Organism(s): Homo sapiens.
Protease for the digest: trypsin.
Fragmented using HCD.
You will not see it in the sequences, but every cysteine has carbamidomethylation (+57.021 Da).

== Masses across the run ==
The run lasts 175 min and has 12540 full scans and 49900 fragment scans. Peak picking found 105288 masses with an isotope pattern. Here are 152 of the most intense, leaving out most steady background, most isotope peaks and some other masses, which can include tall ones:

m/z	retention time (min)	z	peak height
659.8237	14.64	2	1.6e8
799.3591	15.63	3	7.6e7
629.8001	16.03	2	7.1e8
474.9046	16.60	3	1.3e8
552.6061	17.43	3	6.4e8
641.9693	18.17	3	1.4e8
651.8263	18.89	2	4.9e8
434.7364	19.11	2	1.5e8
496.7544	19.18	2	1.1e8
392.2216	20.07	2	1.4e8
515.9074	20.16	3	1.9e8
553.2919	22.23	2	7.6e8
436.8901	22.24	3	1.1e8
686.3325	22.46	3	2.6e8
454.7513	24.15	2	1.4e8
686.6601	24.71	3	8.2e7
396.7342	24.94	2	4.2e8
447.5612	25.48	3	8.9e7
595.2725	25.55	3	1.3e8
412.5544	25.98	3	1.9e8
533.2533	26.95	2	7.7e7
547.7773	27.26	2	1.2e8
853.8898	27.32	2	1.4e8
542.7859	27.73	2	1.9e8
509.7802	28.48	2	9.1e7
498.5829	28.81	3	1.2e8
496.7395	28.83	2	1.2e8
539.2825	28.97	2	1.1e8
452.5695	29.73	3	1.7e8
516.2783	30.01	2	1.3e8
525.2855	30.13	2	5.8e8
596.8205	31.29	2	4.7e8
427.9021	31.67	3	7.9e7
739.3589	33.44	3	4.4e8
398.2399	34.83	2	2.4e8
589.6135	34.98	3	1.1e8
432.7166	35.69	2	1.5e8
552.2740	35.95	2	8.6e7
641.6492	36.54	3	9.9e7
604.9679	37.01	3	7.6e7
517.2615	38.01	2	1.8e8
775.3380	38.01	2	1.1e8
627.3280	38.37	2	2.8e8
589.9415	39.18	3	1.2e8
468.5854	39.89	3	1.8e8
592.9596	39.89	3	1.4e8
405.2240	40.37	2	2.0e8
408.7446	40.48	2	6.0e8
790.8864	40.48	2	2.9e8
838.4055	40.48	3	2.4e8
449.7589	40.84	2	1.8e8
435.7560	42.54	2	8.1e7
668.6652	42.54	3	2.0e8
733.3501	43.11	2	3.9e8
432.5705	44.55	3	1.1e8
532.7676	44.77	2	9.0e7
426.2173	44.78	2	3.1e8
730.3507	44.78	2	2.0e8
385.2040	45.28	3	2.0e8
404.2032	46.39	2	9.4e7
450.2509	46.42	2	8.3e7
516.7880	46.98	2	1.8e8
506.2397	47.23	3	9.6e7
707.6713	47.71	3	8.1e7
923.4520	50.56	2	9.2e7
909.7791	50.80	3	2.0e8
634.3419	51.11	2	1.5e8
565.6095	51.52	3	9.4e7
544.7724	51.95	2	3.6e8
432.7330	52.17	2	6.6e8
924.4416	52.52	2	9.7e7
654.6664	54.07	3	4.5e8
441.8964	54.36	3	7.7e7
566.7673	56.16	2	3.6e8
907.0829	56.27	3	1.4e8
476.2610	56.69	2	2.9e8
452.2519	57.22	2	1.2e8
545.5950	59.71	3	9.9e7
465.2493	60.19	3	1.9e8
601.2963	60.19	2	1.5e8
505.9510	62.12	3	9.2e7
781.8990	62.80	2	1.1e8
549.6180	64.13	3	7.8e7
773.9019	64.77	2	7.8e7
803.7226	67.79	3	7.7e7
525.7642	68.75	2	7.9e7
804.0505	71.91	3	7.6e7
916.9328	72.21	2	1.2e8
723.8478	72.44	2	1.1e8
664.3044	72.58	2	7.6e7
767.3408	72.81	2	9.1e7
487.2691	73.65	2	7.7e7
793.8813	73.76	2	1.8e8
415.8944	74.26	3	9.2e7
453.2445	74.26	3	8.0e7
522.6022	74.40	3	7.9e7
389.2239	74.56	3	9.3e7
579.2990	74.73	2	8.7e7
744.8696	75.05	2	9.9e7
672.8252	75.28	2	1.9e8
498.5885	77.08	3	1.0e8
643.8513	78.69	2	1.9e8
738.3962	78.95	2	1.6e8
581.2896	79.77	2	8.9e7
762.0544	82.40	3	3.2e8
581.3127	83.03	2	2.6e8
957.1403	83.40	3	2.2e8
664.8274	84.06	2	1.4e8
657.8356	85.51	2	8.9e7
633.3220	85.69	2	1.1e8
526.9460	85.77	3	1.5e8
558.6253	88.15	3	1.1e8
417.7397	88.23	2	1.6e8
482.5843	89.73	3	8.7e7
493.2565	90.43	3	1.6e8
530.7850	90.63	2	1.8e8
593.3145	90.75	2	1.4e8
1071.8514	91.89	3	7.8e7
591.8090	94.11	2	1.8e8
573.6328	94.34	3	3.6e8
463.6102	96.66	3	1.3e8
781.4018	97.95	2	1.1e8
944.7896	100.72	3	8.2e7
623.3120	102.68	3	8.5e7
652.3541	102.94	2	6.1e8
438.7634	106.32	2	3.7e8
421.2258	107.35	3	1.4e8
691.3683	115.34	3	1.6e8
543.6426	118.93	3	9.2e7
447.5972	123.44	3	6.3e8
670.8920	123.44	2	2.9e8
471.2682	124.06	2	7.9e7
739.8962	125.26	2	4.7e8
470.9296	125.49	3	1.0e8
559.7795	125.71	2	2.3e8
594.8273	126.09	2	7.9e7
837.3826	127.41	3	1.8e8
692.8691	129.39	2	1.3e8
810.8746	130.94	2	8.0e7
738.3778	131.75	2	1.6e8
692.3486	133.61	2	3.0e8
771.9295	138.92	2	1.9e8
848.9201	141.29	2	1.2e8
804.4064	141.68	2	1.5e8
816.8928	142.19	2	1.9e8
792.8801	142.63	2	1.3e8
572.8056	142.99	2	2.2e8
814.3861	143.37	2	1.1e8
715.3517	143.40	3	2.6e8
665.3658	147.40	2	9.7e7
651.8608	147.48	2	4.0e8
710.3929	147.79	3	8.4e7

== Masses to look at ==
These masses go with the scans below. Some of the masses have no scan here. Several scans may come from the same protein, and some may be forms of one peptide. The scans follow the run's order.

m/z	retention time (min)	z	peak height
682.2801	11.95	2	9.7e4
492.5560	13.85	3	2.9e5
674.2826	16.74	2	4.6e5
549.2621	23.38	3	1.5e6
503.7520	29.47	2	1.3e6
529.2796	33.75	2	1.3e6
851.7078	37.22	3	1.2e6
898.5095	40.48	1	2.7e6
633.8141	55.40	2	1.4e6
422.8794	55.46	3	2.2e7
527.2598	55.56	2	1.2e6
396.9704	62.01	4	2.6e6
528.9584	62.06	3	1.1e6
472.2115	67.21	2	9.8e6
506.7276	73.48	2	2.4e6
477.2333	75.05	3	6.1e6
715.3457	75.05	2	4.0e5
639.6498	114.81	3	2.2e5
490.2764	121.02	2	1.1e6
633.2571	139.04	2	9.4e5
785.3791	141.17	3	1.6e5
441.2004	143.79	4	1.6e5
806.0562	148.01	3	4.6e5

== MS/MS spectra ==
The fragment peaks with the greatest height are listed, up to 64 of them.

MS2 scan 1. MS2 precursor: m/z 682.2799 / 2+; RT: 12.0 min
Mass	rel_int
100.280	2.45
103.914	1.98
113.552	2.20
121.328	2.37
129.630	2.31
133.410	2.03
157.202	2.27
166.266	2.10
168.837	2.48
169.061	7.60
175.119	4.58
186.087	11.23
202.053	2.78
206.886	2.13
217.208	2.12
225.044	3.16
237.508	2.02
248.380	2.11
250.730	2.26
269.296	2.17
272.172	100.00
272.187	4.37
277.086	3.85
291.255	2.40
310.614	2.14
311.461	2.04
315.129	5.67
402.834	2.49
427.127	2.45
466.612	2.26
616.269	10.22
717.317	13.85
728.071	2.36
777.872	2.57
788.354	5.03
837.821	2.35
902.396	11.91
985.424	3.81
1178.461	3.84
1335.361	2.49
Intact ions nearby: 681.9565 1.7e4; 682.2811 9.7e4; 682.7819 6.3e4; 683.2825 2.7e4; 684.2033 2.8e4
Matched peaks:
175.119 y1
272.172 y2
616.269 y6
717.317 y7
788.354 y8
902.396 y9
186.087 b2
315.129 b3
169.061 b2-NH3
277.086 internal EM[+15.9949]
Shortlist:
  GQEM[+15.9949]NATGGDDPR [99%]
Source protein: E3 ubiquitin-protein ligase parkin (PRKN, O60260)

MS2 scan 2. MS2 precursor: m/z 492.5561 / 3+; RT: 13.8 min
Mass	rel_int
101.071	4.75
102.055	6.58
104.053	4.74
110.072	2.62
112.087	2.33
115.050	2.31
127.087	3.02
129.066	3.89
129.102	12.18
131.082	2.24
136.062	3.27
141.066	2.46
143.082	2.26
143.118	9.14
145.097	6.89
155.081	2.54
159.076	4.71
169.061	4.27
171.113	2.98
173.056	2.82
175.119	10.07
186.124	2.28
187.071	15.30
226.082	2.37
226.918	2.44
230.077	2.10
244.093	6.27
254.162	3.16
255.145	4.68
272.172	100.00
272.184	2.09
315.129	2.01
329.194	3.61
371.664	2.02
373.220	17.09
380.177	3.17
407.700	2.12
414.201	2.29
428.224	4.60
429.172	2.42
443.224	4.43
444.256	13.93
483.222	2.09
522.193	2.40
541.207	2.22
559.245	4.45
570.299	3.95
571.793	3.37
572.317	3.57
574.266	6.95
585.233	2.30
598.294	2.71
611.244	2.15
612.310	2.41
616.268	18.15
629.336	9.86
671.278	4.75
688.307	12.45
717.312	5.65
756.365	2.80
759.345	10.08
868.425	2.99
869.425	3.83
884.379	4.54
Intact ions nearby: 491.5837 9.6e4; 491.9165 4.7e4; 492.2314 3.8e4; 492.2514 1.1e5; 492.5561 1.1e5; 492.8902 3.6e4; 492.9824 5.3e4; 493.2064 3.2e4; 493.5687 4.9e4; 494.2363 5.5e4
Relative to scan 1, this peptide measures about 112.10 Da heavier. Shared peaks include that scan's y1, y2, y6 and y7.
Matched peaks:
175.119 y1
272.172 y2
559.245 y5
616.268 y6
717.312 y7
186.124 b2
443.224 b4
574.266 b5
688.307 b6
759.345 b7
380.177 b7^2
254.162 y2-H2O
255.145 y2-NH3
884.379 y9-H2O
671.278 b6-NH3
371.664 b7-NH3^2
115.050 internal GG
131.082 internal TG-CO
141.066 internal TG-H2O
159.076 internal TG
173.056 internal GD
230.077 internal GGD
315.129 internal GQE
101.071 immonium Q
102.055 immonium E
104.053 immonium M
112.087 immonium R-NH3
Shortlist:
  KGQEMNATGGDDPR [99%]
Source protein: E3 ubiquitin-protein ligase parkin (PRKN, O60260)

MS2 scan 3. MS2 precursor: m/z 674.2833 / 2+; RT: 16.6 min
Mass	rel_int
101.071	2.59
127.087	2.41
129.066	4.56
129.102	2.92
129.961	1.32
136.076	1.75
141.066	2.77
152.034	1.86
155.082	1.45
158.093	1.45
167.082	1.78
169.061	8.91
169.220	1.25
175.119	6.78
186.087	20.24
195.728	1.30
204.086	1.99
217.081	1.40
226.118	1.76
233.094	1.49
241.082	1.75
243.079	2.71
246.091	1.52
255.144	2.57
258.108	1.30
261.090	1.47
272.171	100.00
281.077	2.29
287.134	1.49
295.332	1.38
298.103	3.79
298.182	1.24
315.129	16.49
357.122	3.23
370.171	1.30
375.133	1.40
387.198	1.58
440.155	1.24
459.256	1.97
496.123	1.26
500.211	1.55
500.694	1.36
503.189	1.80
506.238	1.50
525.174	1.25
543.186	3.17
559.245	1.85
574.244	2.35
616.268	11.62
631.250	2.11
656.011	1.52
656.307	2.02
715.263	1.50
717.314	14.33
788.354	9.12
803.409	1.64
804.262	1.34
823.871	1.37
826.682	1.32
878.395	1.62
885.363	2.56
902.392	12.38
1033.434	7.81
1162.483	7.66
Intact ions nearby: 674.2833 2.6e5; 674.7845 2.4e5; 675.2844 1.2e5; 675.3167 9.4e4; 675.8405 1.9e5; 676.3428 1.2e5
Compared with scan 1, the neutral mass is about 15.99 Da lighter. The peaks in common include that scan's b2, b3, y1, y2, y6, y7, y8 and y9.
Matched peaks:
175.119 y1
272.171 y2
387.198 y3
559.245 y5
616.268 y6
717.314 y7
788.354 y8
902.392 y9
1033.434 y10
1162.483 y11
186.087 b2
315.129 b3
631.250 b6
255.144 y2-NH3
370.171 y3-NH3
885.363 y9-NH3
169.061 b2-NH3
298.103 b3-NH3
543.186 b5-NH3
158.093 a2
287.134 a3
233.094 internal EM-CO
243.079 internal EM-H2O
246.091 internal MN
258.108 internal QE
261.090 internal EM
357.122 internal EMN-H2O
375.133 internal EMN
503.189 internal QEMN
101.071 immonium Q
Shortlist:
  GQEMNATGGDDPR [99%]
Source protein: E3 ubiquitin-protein ligase parkin (PRKN, O60260)

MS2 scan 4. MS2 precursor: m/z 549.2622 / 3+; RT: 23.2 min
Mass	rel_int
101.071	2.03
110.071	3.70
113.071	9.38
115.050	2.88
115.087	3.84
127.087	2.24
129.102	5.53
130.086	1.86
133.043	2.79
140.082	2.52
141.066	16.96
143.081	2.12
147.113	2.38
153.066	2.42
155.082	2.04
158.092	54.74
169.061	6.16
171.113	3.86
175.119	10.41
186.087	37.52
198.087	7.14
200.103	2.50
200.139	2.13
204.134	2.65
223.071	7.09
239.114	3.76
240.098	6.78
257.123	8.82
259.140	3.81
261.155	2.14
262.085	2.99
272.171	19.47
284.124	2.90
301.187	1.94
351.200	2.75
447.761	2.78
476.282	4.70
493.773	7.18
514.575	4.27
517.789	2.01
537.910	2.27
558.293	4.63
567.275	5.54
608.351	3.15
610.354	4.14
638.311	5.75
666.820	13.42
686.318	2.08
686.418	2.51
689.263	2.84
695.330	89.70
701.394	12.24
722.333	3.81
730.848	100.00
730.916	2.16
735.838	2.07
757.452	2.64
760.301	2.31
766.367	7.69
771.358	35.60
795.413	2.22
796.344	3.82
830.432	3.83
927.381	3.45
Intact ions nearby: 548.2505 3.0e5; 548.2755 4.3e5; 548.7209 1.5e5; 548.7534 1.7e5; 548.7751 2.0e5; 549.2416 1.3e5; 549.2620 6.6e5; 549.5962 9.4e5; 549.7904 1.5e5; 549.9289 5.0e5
Matched peaks:
175.119 y1
476.282 y4
701.394 y6
351.200 y6^2
830.432 y7
493.773 y8^2
558.293 y9^2
638.311 y10^2
666.820 y11^2
695.330 y12^2
730.848 y13^2
766.367 y14^2
186.087 b2
257.123 b3
259.140 y2-NH3
686.318 y12-H2O^2
722.333 y13-NH3^2
169.061 b2-NH3
239.114 b3-H2O
240.098 b3-NH3
927.381 b9-H2O
158.092 a2
115.050 internal GG
115.087 internal AA-CO
143.081 internal AA
200.103 internal AAG
101.071 immonium Q
133.043 immonium C(cam)
Shortlist:
  NAAGGCEREPQSLTR [99%]
Source protein: E3 ubiquitin-protein ligase parkin (PRKN, O60260)

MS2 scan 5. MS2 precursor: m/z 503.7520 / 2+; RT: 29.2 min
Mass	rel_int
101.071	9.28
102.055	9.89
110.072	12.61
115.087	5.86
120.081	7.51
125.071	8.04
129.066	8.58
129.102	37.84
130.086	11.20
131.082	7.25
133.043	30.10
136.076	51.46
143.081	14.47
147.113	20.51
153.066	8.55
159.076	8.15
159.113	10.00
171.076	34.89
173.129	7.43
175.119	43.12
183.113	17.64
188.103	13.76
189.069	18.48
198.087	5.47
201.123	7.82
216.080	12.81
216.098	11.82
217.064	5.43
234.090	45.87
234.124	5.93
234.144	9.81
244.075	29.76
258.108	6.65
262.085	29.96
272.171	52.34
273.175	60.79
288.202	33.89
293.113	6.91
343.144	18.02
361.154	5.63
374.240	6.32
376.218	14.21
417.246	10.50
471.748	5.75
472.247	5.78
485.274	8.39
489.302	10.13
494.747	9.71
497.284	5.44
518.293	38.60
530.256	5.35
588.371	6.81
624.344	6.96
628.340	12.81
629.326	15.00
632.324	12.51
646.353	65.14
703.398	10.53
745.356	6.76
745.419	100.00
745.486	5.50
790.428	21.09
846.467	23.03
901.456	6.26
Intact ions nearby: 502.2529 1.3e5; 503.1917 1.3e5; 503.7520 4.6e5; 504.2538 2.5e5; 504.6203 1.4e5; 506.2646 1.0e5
Matched peaks:
175.119 y1
288.202 y2
417.246 y3
518.293 y4
646.353 y5
745.419 y6
846.467 y7
262.085 b2
361.154 b3
628.340 y5-H2O
629.326 y5-NH3
244.075 b2-H2O
343.144 b3-H2O
133.043 a1
234.090 a2
494.747 p-H2O^2
173.129 internal TV-CO
183.113 internal TV-H2O
201.123 internal TV
101.071 immonium Q
102.055 immonium E
Shortlist:
  CTVQTEIR [99%]
Source protein: Protein-tyrosine kinase 2-beta (PTK2B, Q14289)

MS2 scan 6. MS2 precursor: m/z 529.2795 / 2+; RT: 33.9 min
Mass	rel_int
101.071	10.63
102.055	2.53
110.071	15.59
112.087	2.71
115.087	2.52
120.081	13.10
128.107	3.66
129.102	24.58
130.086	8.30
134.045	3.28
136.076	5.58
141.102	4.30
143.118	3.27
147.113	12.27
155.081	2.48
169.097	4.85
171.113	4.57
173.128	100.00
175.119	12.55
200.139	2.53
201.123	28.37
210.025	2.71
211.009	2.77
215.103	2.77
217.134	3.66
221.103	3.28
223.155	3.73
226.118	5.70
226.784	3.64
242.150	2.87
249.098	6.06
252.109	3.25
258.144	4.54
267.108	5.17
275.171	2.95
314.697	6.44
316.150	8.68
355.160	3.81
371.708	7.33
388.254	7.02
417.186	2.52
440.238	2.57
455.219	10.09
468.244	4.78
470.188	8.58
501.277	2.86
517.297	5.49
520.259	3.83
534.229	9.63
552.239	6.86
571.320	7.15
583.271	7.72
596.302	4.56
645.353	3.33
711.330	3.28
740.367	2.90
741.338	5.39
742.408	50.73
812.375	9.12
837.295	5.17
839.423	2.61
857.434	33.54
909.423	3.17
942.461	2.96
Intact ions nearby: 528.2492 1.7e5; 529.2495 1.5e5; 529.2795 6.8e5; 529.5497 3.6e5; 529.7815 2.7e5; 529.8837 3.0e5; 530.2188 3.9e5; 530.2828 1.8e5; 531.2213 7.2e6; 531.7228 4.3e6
Matched peaks:
147.113 y1
275.171 y2
388.254 y3
517.297 y4
645.353 y5
742.408 y6
371.708 y6^2
857.434 y7
201.123 b2
316.150 b3
129.102 y1-H2O
130.086 y1-NH3
258.144 y2-NH3
839.423 y7-H2O
173.128 a2
215.103 internal VD
226.118 internal PQ
242.150 internal LQ
355.160 internal PQE
468.244 internal PQEL
470.188 internal DPQE
596.302 internal PQELQ
101.071 immonium Q
102.055 immonium E
Shortlist:
  TVDPQELQK [99%]
Source protein: Sorcin (SRI, P30626)

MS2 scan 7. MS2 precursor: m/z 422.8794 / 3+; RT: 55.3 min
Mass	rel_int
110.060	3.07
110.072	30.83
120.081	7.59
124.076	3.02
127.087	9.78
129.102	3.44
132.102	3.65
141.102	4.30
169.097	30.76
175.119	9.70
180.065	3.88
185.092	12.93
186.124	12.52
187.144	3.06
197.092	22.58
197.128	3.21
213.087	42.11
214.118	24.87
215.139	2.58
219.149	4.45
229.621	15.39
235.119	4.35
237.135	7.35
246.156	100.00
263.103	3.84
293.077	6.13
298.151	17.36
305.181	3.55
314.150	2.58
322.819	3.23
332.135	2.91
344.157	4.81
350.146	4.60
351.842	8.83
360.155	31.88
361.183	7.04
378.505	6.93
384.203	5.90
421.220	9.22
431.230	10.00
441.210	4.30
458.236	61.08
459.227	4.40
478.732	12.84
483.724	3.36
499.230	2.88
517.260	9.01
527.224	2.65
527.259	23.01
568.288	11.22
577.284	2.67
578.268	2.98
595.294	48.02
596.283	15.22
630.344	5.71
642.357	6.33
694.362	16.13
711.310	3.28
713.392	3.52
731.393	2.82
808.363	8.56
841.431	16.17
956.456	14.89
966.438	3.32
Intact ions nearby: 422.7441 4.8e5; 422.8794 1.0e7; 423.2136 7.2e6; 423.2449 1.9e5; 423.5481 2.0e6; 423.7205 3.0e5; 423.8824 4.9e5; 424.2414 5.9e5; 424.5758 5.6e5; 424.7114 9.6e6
Matched peaks:
175.119 y1
246.156 y2
361.183 y3
458.236 y4
229.621 y4^2
595.294 y5
298.151 y5^2
694.362 y6
841.431 y7
421.220 y7^2
956.456 y8
478.732 y8^2
527.259 y9^2
351.842 y9^3
214.118 b2
344.157 y3-NH3
441.210 y4-NH3
577.284 y5-H2O
578.268 y5-NH3
197.092 b2-NH3
186.124 a2
185.092 internal PD-CO
213.087 internal PD
235.119 internal HP
237.135 internal VH
263.103 internal DF
350.146 internal HPD
360.155 internal PDF
384.203 internal FVH
459.227 internal PDFV
499.230 internal DFVH
596.283 internal PDFVH
110.072 immonium H
120.081 immonium F
Shortlist:
  VNPDFVHPDAR [99%]
Source protein: Protein kinase C gamma type (PRKCG, P05129)

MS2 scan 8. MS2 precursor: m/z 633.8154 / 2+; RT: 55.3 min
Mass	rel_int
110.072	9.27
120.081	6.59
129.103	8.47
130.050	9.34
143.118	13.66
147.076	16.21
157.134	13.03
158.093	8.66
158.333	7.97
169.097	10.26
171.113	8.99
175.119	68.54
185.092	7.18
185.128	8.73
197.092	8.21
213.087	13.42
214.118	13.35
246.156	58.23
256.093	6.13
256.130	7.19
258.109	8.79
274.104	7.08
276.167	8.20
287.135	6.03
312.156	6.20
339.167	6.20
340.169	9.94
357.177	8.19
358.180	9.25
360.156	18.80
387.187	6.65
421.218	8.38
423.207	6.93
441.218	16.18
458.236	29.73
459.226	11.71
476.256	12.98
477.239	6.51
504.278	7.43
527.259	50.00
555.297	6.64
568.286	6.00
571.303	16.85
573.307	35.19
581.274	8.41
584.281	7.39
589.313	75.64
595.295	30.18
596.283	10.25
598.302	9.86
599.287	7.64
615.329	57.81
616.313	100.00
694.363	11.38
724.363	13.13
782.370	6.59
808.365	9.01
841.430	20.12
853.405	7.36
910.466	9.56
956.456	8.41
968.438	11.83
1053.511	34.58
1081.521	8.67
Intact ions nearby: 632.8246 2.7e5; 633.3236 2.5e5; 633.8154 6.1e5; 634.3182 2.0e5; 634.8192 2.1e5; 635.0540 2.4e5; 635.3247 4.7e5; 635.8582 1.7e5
The same neutral mass as scan 7, at another charge and at about the same time. The peaks in common include scan 7's y2, y4, y5, y6, y7, y7^2, y8 and y9^2.
Matched peaks:
175.119 y1
246.156 y2
458.236 y4
595.295 y5
694.363 y6
841.430 y7
421.218 y7^2
956.456 y8
1053.511 y9
527.259 y9^2
584.281 y10^2
214.118 b2
158.093 y1-NH3
197.092 b2-NH3
360.156 internal PDF
459.226 internal PDFV
596.283 internal PDFVH
110.072 immonium H
120.081 immonium F
Shortlist:
  VNPDFVHPDAR [99%]
Source protein: Protein kinase C gamma type (PRKCG, P05129)

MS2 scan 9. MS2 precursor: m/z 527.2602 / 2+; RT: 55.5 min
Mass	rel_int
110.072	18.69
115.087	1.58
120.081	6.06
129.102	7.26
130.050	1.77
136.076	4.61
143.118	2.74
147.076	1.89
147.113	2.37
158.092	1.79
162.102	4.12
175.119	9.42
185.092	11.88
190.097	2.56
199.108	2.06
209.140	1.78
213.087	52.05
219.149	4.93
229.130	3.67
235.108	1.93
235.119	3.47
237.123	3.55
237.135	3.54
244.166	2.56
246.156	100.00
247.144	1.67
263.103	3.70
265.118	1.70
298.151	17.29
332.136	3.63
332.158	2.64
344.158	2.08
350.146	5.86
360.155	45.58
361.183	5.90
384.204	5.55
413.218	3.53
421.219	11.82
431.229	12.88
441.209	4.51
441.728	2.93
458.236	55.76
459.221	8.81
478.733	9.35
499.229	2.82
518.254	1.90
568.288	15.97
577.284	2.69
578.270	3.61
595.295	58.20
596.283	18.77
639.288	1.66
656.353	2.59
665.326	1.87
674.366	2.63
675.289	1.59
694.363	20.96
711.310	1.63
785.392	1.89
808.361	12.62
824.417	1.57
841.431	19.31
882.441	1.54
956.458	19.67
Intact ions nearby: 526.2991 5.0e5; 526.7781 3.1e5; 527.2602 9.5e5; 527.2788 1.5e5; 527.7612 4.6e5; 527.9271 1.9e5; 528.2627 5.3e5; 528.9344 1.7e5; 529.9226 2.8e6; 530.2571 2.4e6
Compared with scan 8, this peptide measures about 213.11 Da lighter. Recurring here: that scan's y1, y2, y4, y5, y6, y7, y7^2 and y8.
Matched peaks:
175.119 y1
246.156 y2
361.183 y3
458.236 y4
595.295 y5
298.151 y5^2
694.363 y6
841.431 y7
421.219 y7^2
956.458 y8
478.733 y8^2
213.087 b2
360.155 b3
459.221 b4
596.283 b5
808.361 b7
158.092 y1-NH3
229.130 y2-NH3
344.158 y3-NH3
577.284 y5-H2O
441.209 b4-H2O
578.270 b5-H2O
185.092 a2
332.158 a3
431.229 a4
568.288 a5
518.254 p-H2O^2
209.140 internal VH-CO
219.149 internal FV-CO
235.108 internal DF-CO
235.119 internal HP
237.135 internal VH
247.144 internal FV
263.103 internal DF
350.146 internal HPD
384.204 internal FVH
499.229 internal DFVH
110.072 immonium H
120.081 immonium F
Shortlist:
  PDFVHPDAR [99%]
Source protein: Protein kinase C gamma type (PRKCG, P05129)

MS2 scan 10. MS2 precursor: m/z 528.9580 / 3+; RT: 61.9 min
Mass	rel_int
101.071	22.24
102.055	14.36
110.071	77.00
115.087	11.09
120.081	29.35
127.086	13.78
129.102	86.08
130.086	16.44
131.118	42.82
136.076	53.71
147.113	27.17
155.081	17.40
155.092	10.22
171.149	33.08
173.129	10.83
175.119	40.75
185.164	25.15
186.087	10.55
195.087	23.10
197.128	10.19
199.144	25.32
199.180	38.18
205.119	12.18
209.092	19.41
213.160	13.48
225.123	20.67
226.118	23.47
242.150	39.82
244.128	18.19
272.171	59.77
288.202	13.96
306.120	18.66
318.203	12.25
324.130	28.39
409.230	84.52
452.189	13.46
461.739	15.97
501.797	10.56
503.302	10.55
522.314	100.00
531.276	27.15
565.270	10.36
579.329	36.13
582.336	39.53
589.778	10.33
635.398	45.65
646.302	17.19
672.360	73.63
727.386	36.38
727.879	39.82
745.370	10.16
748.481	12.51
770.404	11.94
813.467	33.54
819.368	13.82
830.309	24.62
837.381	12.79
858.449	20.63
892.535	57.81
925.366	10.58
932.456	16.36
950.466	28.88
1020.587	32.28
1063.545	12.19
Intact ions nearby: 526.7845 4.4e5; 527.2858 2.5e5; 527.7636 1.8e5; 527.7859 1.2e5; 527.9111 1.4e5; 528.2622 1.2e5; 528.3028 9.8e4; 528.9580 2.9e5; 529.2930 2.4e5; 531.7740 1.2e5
Matched peaks:
175.119 y1
272.171 y2
409.230 y3
205.119 y3^2
522.314 y4
635.398 y5
318.203 y5^2
748.481 y6
892.535 y8
1020.587 y9
579.329 y10^2
672.360 y12^2
242.150 b2
565.270 b5
837.381 b8
950.466 b9
1063.545 b10
501.797 y9-H2O^2
727.386 y13-H2O^2
727.879 y13-NH3^2
225.123 b2-NH3
819.368 b8-H2O
932.456 b9-H2O
186.087 internal QG
306.120 internal GEH-H2O
324.130 internal GEH
452.189 internal QGEH
101.071 immonium Q
102.055 immonium E
110.071 immonium H
Shortlist:
  LQGEHQGSLIIHPR [99%]
Source protein: Protein-tyrosine kinase 2-beta (PTK2B, Q14289)

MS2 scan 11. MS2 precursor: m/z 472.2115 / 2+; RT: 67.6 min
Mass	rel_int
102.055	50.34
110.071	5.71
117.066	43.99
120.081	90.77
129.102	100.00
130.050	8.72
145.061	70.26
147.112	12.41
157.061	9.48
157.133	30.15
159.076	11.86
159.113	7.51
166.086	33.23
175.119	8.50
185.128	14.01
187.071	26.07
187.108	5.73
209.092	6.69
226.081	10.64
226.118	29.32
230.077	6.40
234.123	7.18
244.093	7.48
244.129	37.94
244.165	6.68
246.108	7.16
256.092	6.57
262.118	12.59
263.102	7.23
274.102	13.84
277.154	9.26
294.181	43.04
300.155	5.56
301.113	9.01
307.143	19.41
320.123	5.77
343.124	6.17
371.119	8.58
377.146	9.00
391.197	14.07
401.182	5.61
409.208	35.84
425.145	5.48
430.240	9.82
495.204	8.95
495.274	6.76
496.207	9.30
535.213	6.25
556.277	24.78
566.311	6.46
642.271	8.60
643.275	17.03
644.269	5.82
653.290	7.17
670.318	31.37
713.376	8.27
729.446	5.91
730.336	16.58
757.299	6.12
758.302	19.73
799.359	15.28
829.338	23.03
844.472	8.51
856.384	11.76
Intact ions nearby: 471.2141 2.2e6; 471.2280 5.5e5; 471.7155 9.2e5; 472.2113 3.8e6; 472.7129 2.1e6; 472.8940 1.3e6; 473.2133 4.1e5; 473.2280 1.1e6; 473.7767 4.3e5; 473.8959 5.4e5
Matched peaks:
166.086 y1
294.181 y2
409.208 y3
556.277 y4
670.318 y5
799.359 y6
856.384 y7
145.061 b2
274.102 b3
535.213 b5
277.154 y2-NH3
391.197 y3-H2O
653.290 y5-NH3
256.092 b3-H2O
371.119 b4-NH3
117.066 a2
246.108 a3
159.076 internal GE-CO
187.071 internal GE
226.081 internal EN-H2O
234.123 internal NF-CO
244.093 internal EN
244.129 internal DK
262.118 internal NF
263.102 internal FD
301.113 internal GEN
377.146 internal NFD
102.055 immonium E
120.081 immonium F
Shortlist:
  SGENFDKF [99%]
Source protein: Protein kinase C gamma type (PRKCG, P05129)

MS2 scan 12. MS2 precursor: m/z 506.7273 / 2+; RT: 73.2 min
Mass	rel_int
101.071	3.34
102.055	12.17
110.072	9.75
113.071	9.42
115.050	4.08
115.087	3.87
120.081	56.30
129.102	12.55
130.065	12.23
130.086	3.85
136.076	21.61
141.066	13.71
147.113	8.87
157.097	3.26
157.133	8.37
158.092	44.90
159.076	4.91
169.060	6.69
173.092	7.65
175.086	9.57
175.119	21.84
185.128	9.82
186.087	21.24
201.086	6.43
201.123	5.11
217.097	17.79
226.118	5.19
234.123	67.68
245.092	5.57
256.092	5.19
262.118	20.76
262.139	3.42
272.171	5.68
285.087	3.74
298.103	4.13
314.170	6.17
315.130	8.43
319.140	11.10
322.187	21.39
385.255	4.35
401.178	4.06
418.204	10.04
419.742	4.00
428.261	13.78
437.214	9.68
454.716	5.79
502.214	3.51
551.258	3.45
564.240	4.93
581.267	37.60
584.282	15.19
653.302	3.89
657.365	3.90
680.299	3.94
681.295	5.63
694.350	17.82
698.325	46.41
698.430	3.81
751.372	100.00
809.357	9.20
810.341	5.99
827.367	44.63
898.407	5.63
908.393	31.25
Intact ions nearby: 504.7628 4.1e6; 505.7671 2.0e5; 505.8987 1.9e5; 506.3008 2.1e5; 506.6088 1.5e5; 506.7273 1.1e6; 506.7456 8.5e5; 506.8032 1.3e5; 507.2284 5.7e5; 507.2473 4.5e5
Matched peaks:
322.187 y2
437.214 y3
584.282 y4
698.325 y5
827.367 y6
898.407 y7
186.087 b2
315.130 b3
681.295 y5-NH3
809.357 y6-H2O
810.341 y6-NH3
169.060 b2-NH3
298.103 b3-NH3
158.092 a2
102.055 immonium E
120.081 immonium F
Shortlist:
  NAENFDRF [99%]
Source protein: Isoform Beta-II of Protein kinase C beta type (PRKCB, P05771-2)

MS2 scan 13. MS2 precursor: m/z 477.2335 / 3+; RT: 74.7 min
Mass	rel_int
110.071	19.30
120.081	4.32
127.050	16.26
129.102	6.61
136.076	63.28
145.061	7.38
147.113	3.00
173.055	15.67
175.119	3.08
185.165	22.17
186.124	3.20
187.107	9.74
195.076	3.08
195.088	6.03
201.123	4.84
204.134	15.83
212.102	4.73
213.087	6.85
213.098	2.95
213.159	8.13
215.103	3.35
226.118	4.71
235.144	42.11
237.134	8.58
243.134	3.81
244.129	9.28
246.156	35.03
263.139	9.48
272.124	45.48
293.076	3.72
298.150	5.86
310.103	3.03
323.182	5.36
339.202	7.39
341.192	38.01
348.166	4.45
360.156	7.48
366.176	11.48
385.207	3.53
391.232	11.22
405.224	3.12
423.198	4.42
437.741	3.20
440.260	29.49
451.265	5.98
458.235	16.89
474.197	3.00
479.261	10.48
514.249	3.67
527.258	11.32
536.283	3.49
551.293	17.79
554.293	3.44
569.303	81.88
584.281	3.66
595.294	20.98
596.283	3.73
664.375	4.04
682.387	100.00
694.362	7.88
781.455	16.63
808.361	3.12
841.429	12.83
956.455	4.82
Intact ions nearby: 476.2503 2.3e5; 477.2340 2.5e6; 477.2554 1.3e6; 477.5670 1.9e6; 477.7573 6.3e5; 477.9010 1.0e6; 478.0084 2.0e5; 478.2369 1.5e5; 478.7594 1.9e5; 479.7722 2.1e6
Relative to scan 7, the neutral mass is about 163.06 Da heavier. The peaks in common include scan 7's y2, y4, y5, y5^2, y6, y7, y8 and y9^2.
Matched peaks:
175.119 y1
246.156 y2
458.235 y4
595.294 y5
298.150 y5^2
694.362 y6
841.429 y7
956.455 y8
527.258 y9^2
584.281 y10^2
263.139 b2
360.156 b3-NH3
235.144 a2
474.197 internal NPDF
596.283 internal PDFVH
110.071 immonium H
120.081 immonium F
136.076 immonium Y
Shortlist:
  YVNPDFVHPDAR [99%]
Source protein: Protein kinase C gamma type (PRKCG, P05129)

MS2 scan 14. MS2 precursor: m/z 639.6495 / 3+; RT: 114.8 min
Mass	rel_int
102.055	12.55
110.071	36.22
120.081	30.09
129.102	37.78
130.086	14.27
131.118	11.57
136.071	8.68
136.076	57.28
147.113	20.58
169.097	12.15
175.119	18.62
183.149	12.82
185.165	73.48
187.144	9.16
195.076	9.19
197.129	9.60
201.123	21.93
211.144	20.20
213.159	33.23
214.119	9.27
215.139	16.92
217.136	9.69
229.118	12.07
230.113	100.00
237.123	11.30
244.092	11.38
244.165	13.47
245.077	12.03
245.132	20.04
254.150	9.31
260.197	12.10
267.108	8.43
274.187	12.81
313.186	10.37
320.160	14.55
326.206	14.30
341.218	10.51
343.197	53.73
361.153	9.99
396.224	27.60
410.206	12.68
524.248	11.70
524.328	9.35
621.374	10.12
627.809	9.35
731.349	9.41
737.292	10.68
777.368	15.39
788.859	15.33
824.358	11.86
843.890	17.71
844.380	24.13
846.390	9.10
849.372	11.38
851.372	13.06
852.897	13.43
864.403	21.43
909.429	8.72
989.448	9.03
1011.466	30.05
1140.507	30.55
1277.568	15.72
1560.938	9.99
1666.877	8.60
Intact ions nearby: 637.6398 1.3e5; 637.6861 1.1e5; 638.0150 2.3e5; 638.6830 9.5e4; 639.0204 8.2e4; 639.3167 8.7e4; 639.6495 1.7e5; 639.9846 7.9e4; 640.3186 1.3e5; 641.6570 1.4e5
Matched peaks:
175.119 y1
274.187 y2
777.368 y7
864.403 y8
1011.466 y9
1140.507 y10
1277.568 y11
731.349 y13^2
788.859 y14^2
852.897 y15^2
909.429 y16^2
213.159 b2
341.218 b3
846.390 y8-H2O
843.890 y15-H2O^2
844.380 y15-NH3^2
185.165 a2
102.055 immonium E
110.071 immonium H
120.081 immonium F
Shortlist:
  VLQDAIHEFSGTSEEVR [99%]
Source protein: Tetratricopeptide repeat protein 21B (TTC21B, Q7Z4L5)

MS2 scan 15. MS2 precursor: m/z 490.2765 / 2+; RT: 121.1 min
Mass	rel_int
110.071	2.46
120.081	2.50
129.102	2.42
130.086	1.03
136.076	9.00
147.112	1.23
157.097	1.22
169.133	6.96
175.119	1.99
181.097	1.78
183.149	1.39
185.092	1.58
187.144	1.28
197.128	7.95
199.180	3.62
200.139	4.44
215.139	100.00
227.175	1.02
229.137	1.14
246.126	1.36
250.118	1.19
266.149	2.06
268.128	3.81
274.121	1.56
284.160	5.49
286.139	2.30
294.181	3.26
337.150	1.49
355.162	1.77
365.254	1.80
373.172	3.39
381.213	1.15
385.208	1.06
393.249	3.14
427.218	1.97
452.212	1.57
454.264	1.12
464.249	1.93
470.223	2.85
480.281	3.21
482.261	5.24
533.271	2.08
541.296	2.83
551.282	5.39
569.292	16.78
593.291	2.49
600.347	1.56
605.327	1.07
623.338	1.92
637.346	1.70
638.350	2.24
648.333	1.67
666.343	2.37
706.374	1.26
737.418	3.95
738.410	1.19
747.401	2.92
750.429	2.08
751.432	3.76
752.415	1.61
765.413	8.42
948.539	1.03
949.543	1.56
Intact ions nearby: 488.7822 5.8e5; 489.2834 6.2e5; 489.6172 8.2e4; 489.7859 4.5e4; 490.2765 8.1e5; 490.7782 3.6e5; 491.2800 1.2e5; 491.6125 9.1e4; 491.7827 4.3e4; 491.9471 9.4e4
Matched peaks:
215.139 y2
185.092 b2
286.139 b3
373.172 b4
470.223 b5
569.292 b6
666.343 b7
765.413 b8
197.128 y2-H2O
393.249 y4-H2O
268.128 b3-H2O
355.162 b4-H2O
452.212 b5-H2O
551.282 b6-H2O
648.333 b7-H2O
747.401 b8-H2O
157.097 a2
541.296 a6
638.350 a7
737.418 a8
266.149 internal SPV-H2O
284.160 internal SPV
294.181 internal PVP
381.213 internal SPVP
385.208 internal TSPV
482.261 internal PTSPV
Shortlist:
  SPTSPVPVPV [99%]
Source protein: Protein kinase C gamma type (PRKCG, P05129)

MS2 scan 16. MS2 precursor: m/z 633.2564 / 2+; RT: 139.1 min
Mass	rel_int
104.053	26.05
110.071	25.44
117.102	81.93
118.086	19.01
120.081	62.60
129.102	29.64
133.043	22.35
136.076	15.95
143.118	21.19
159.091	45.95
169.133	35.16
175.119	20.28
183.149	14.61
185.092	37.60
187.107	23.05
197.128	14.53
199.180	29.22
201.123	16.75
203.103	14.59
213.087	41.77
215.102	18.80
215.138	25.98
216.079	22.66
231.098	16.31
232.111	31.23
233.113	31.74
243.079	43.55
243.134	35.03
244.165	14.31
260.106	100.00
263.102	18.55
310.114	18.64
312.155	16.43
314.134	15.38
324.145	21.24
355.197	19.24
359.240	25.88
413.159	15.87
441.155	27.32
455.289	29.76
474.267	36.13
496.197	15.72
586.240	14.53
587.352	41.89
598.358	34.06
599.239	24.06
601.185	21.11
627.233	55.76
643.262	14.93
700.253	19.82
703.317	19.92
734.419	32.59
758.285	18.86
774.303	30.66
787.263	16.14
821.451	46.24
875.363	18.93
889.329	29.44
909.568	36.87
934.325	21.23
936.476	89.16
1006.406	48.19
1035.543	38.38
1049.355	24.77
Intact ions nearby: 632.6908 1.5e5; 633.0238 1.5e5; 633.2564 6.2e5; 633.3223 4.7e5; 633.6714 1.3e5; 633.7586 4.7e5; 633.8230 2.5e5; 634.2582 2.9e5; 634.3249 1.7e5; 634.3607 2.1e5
Matched peaks:
118.086 y1
233.113 y2
703.317 y5
875.363 y7
1006.406 y8
260.106 b2
700.253 b6
215.102 y2-H2O
232.111 a2
310.114 internal GDH
441.155 internal MGDH
496.197 internal GDHW
586.240 internal DHWF
104.053 immonium M
110.071 immonium H
120.081 immonium F
133.043 immonium C(cam)
159.091 immonium W
Shortlist:
  VCMGDHWFDV [99%]
Source protein: E3 ubiquitin-protein ligase parkin (PRKN, O60260)
Probably mixed in: ETVDSFLDLAR, charge 2, m/z 633.32; its peaks: y1 175.119, b2 231.098, y3 359.240, y4 474.267, y5 587.352, y6 734.419, y7 821.451, y8 936.476, y9 1035.543

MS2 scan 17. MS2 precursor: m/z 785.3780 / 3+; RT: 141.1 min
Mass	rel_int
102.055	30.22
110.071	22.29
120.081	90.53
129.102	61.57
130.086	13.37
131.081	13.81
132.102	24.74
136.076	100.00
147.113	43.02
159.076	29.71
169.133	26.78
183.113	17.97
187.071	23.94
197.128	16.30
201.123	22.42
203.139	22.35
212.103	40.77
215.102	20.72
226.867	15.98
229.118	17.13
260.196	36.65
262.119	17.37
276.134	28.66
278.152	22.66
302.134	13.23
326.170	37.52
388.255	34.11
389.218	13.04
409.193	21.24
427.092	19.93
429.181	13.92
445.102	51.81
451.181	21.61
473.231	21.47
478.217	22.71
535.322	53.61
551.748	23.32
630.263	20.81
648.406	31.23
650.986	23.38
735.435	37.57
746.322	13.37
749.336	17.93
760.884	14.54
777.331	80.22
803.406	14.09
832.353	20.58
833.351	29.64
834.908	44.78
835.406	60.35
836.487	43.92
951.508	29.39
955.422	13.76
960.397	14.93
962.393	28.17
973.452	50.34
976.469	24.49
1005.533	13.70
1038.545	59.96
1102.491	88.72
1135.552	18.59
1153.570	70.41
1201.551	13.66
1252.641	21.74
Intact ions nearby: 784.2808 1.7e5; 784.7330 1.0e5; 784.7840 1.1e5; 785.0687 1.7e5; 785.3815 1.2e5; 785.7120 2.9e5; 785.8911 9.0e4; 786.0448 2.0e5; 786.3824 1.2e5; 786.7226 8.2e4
Matched peaks:
147.113 y1
260.196 y2
388.255 y3
535.322 y4
648.406 y5
735.435 y6
836.487 y7
951.508 y8
1038.545 y9
1153.570 y10
1252.641 y11
262.119 b2
630.263 b6
777.331 b7
973.452 b9
1102.491 b10
551.748 b10^2
1201.551 b11
129.102 y1-H2O
130.086 y1-NH3
1135.552 y10-H2O
429.181 b8-NH3^2
749.336 a7
169.133 internal PV-CO
183.113 internal SI-H2O
197.128 internal PV
201.123 internal SI
215.102 internal VD
229.118 internal VE
276.134 internal FQ
302.134 internal VDS
326.170 internal PVE
389.218 internal IFQ
102.055 immonium E
110.071 immonium H
120.081 immonium F
Shortlist:
  FNSSHGFPVEVDSDTSIFQLK [99%]
Source protein: E3 ubiquitin-protein ligase parkin (PRKN, O60260)

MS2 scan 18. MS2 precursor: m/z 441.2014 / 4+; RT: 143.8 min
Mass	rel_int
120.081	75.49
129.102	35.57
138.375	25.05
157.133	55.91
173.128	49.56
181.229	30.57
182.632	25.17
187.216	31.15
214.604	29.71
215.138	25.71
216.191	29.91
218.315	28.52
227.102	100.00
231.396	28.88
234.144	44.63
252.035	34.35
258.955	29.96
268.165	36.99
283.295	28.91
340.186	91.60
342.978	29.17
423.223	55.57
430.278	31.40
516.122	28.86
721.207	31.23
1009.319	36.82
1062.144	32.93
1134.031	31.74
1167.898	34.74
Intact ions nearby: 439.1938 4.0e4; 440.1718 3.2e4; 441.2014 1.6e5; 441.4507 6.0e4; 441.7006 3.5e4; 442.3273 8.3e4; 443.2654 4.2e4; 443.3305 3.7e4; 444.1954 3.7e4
Matched peaks: nothing assigned
Shortlist: no peptide assigned

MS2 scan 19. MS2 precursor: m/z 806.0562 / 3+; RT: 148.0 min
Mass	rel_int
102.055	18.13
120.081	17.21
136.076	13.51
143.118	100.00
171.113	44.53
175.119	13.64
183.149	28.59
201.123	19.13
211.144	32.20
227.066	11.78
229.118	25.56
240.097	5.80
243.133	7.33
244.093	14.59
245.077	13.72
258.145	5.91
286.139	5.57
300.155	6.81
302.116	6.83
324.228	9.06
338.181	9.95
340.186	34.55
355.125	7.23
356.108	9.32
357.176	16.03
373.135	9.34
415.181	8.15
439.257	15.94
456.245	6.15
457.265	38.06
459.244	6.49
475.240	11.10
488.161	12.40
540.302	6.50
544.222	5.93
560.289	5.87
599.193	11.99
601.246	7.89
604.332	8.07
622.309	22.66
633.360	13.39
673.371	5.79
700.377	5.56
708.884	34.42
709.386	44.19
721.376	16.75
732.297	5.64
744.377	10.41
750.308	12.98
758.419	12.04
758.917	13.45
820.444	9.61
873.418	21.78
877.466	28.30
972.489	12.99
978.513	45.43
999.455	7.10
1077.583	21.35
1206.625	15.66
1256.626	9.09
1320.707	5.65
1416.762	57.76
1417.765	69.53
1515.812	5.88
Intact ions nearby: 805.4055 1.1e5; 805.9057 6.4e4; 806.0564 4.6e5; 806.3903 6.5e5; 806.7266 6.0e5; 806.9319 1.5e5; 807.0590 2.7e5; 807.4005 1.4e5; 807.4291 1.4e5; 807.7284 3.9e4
Matched peaks: nothing assigned
Shortlist: unknown

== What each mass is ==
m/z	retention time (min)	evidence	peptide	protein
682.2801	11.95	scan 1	GQEM[+15.9949]NATGGDDPR	PRKN
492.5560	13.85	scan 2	KGQEMNATGGDDPR	PRKN
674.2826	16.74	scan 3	GQEMNATGGDDPR	PRKN
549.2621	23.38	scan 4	NAAGGCEREPQSLTR	PRKN
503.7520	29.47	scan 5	CTVQTEIR	PTK2B
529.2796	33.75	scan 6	TVDPQELQK	SRI
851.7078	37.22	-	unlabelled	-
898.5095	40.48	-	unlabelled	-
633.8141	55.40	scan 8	VNPDFVHPDAR	PRKCG
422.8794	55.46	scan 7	VNPDFVHPDAR	PRKCG
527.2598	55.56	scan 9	PDFVHPDAR	PRKCG
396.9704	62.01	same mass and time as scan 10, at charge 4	LQGEHQGSLIIHPR	PTK2B
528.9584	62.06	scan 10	LQGEHQGSLIIHPR	PTK2B
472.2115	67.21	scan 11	SGENFDKF	PRKCG
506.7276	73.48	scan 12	NAENFDRF	PRKCB
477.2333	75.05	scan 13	YVNPDFVHPDAR	PRKCG
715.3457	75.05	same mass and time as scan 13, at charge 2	YVNPDFVHPDAR	PRKCG
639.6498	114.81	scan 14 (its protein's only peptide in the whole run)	VLQDAIHEFSGTSEEVR	TTC21B (rests on one peptide)
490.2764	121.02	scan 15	SPTSPVPVPV	PRKCG
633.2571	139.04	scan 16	VCMGDHWFDV	PRKN
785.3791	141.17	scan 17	FNSSHGFPVEVDSDTSIFQLK	PRKN
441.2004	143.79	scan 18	unlabelled	-
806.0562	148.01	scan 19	unlabelled	-

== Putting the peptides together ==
- Scans 1, 2, 3, 4, 16 and 17: 5 peptides of E3 ubiquitin-protein ligase parkin (PRKN, O60260). These scans cover residues 7-27, 76-104 and 456-465 of its 465 residues.
- Scans 5 and 10: 2 peptides of Protein-tyrosine kinase 2-beta (PTK2B, Q14289). These scans cover residues 61-68 and 354-367 of its 1009 residues.
- Scans 7, 8, 9, 11, 13 and 15: 5 peptides of Protein kinase C gamma type (PRKCG, P05129). These scans cover residues 639-646 and 675-696 of its 697 residues.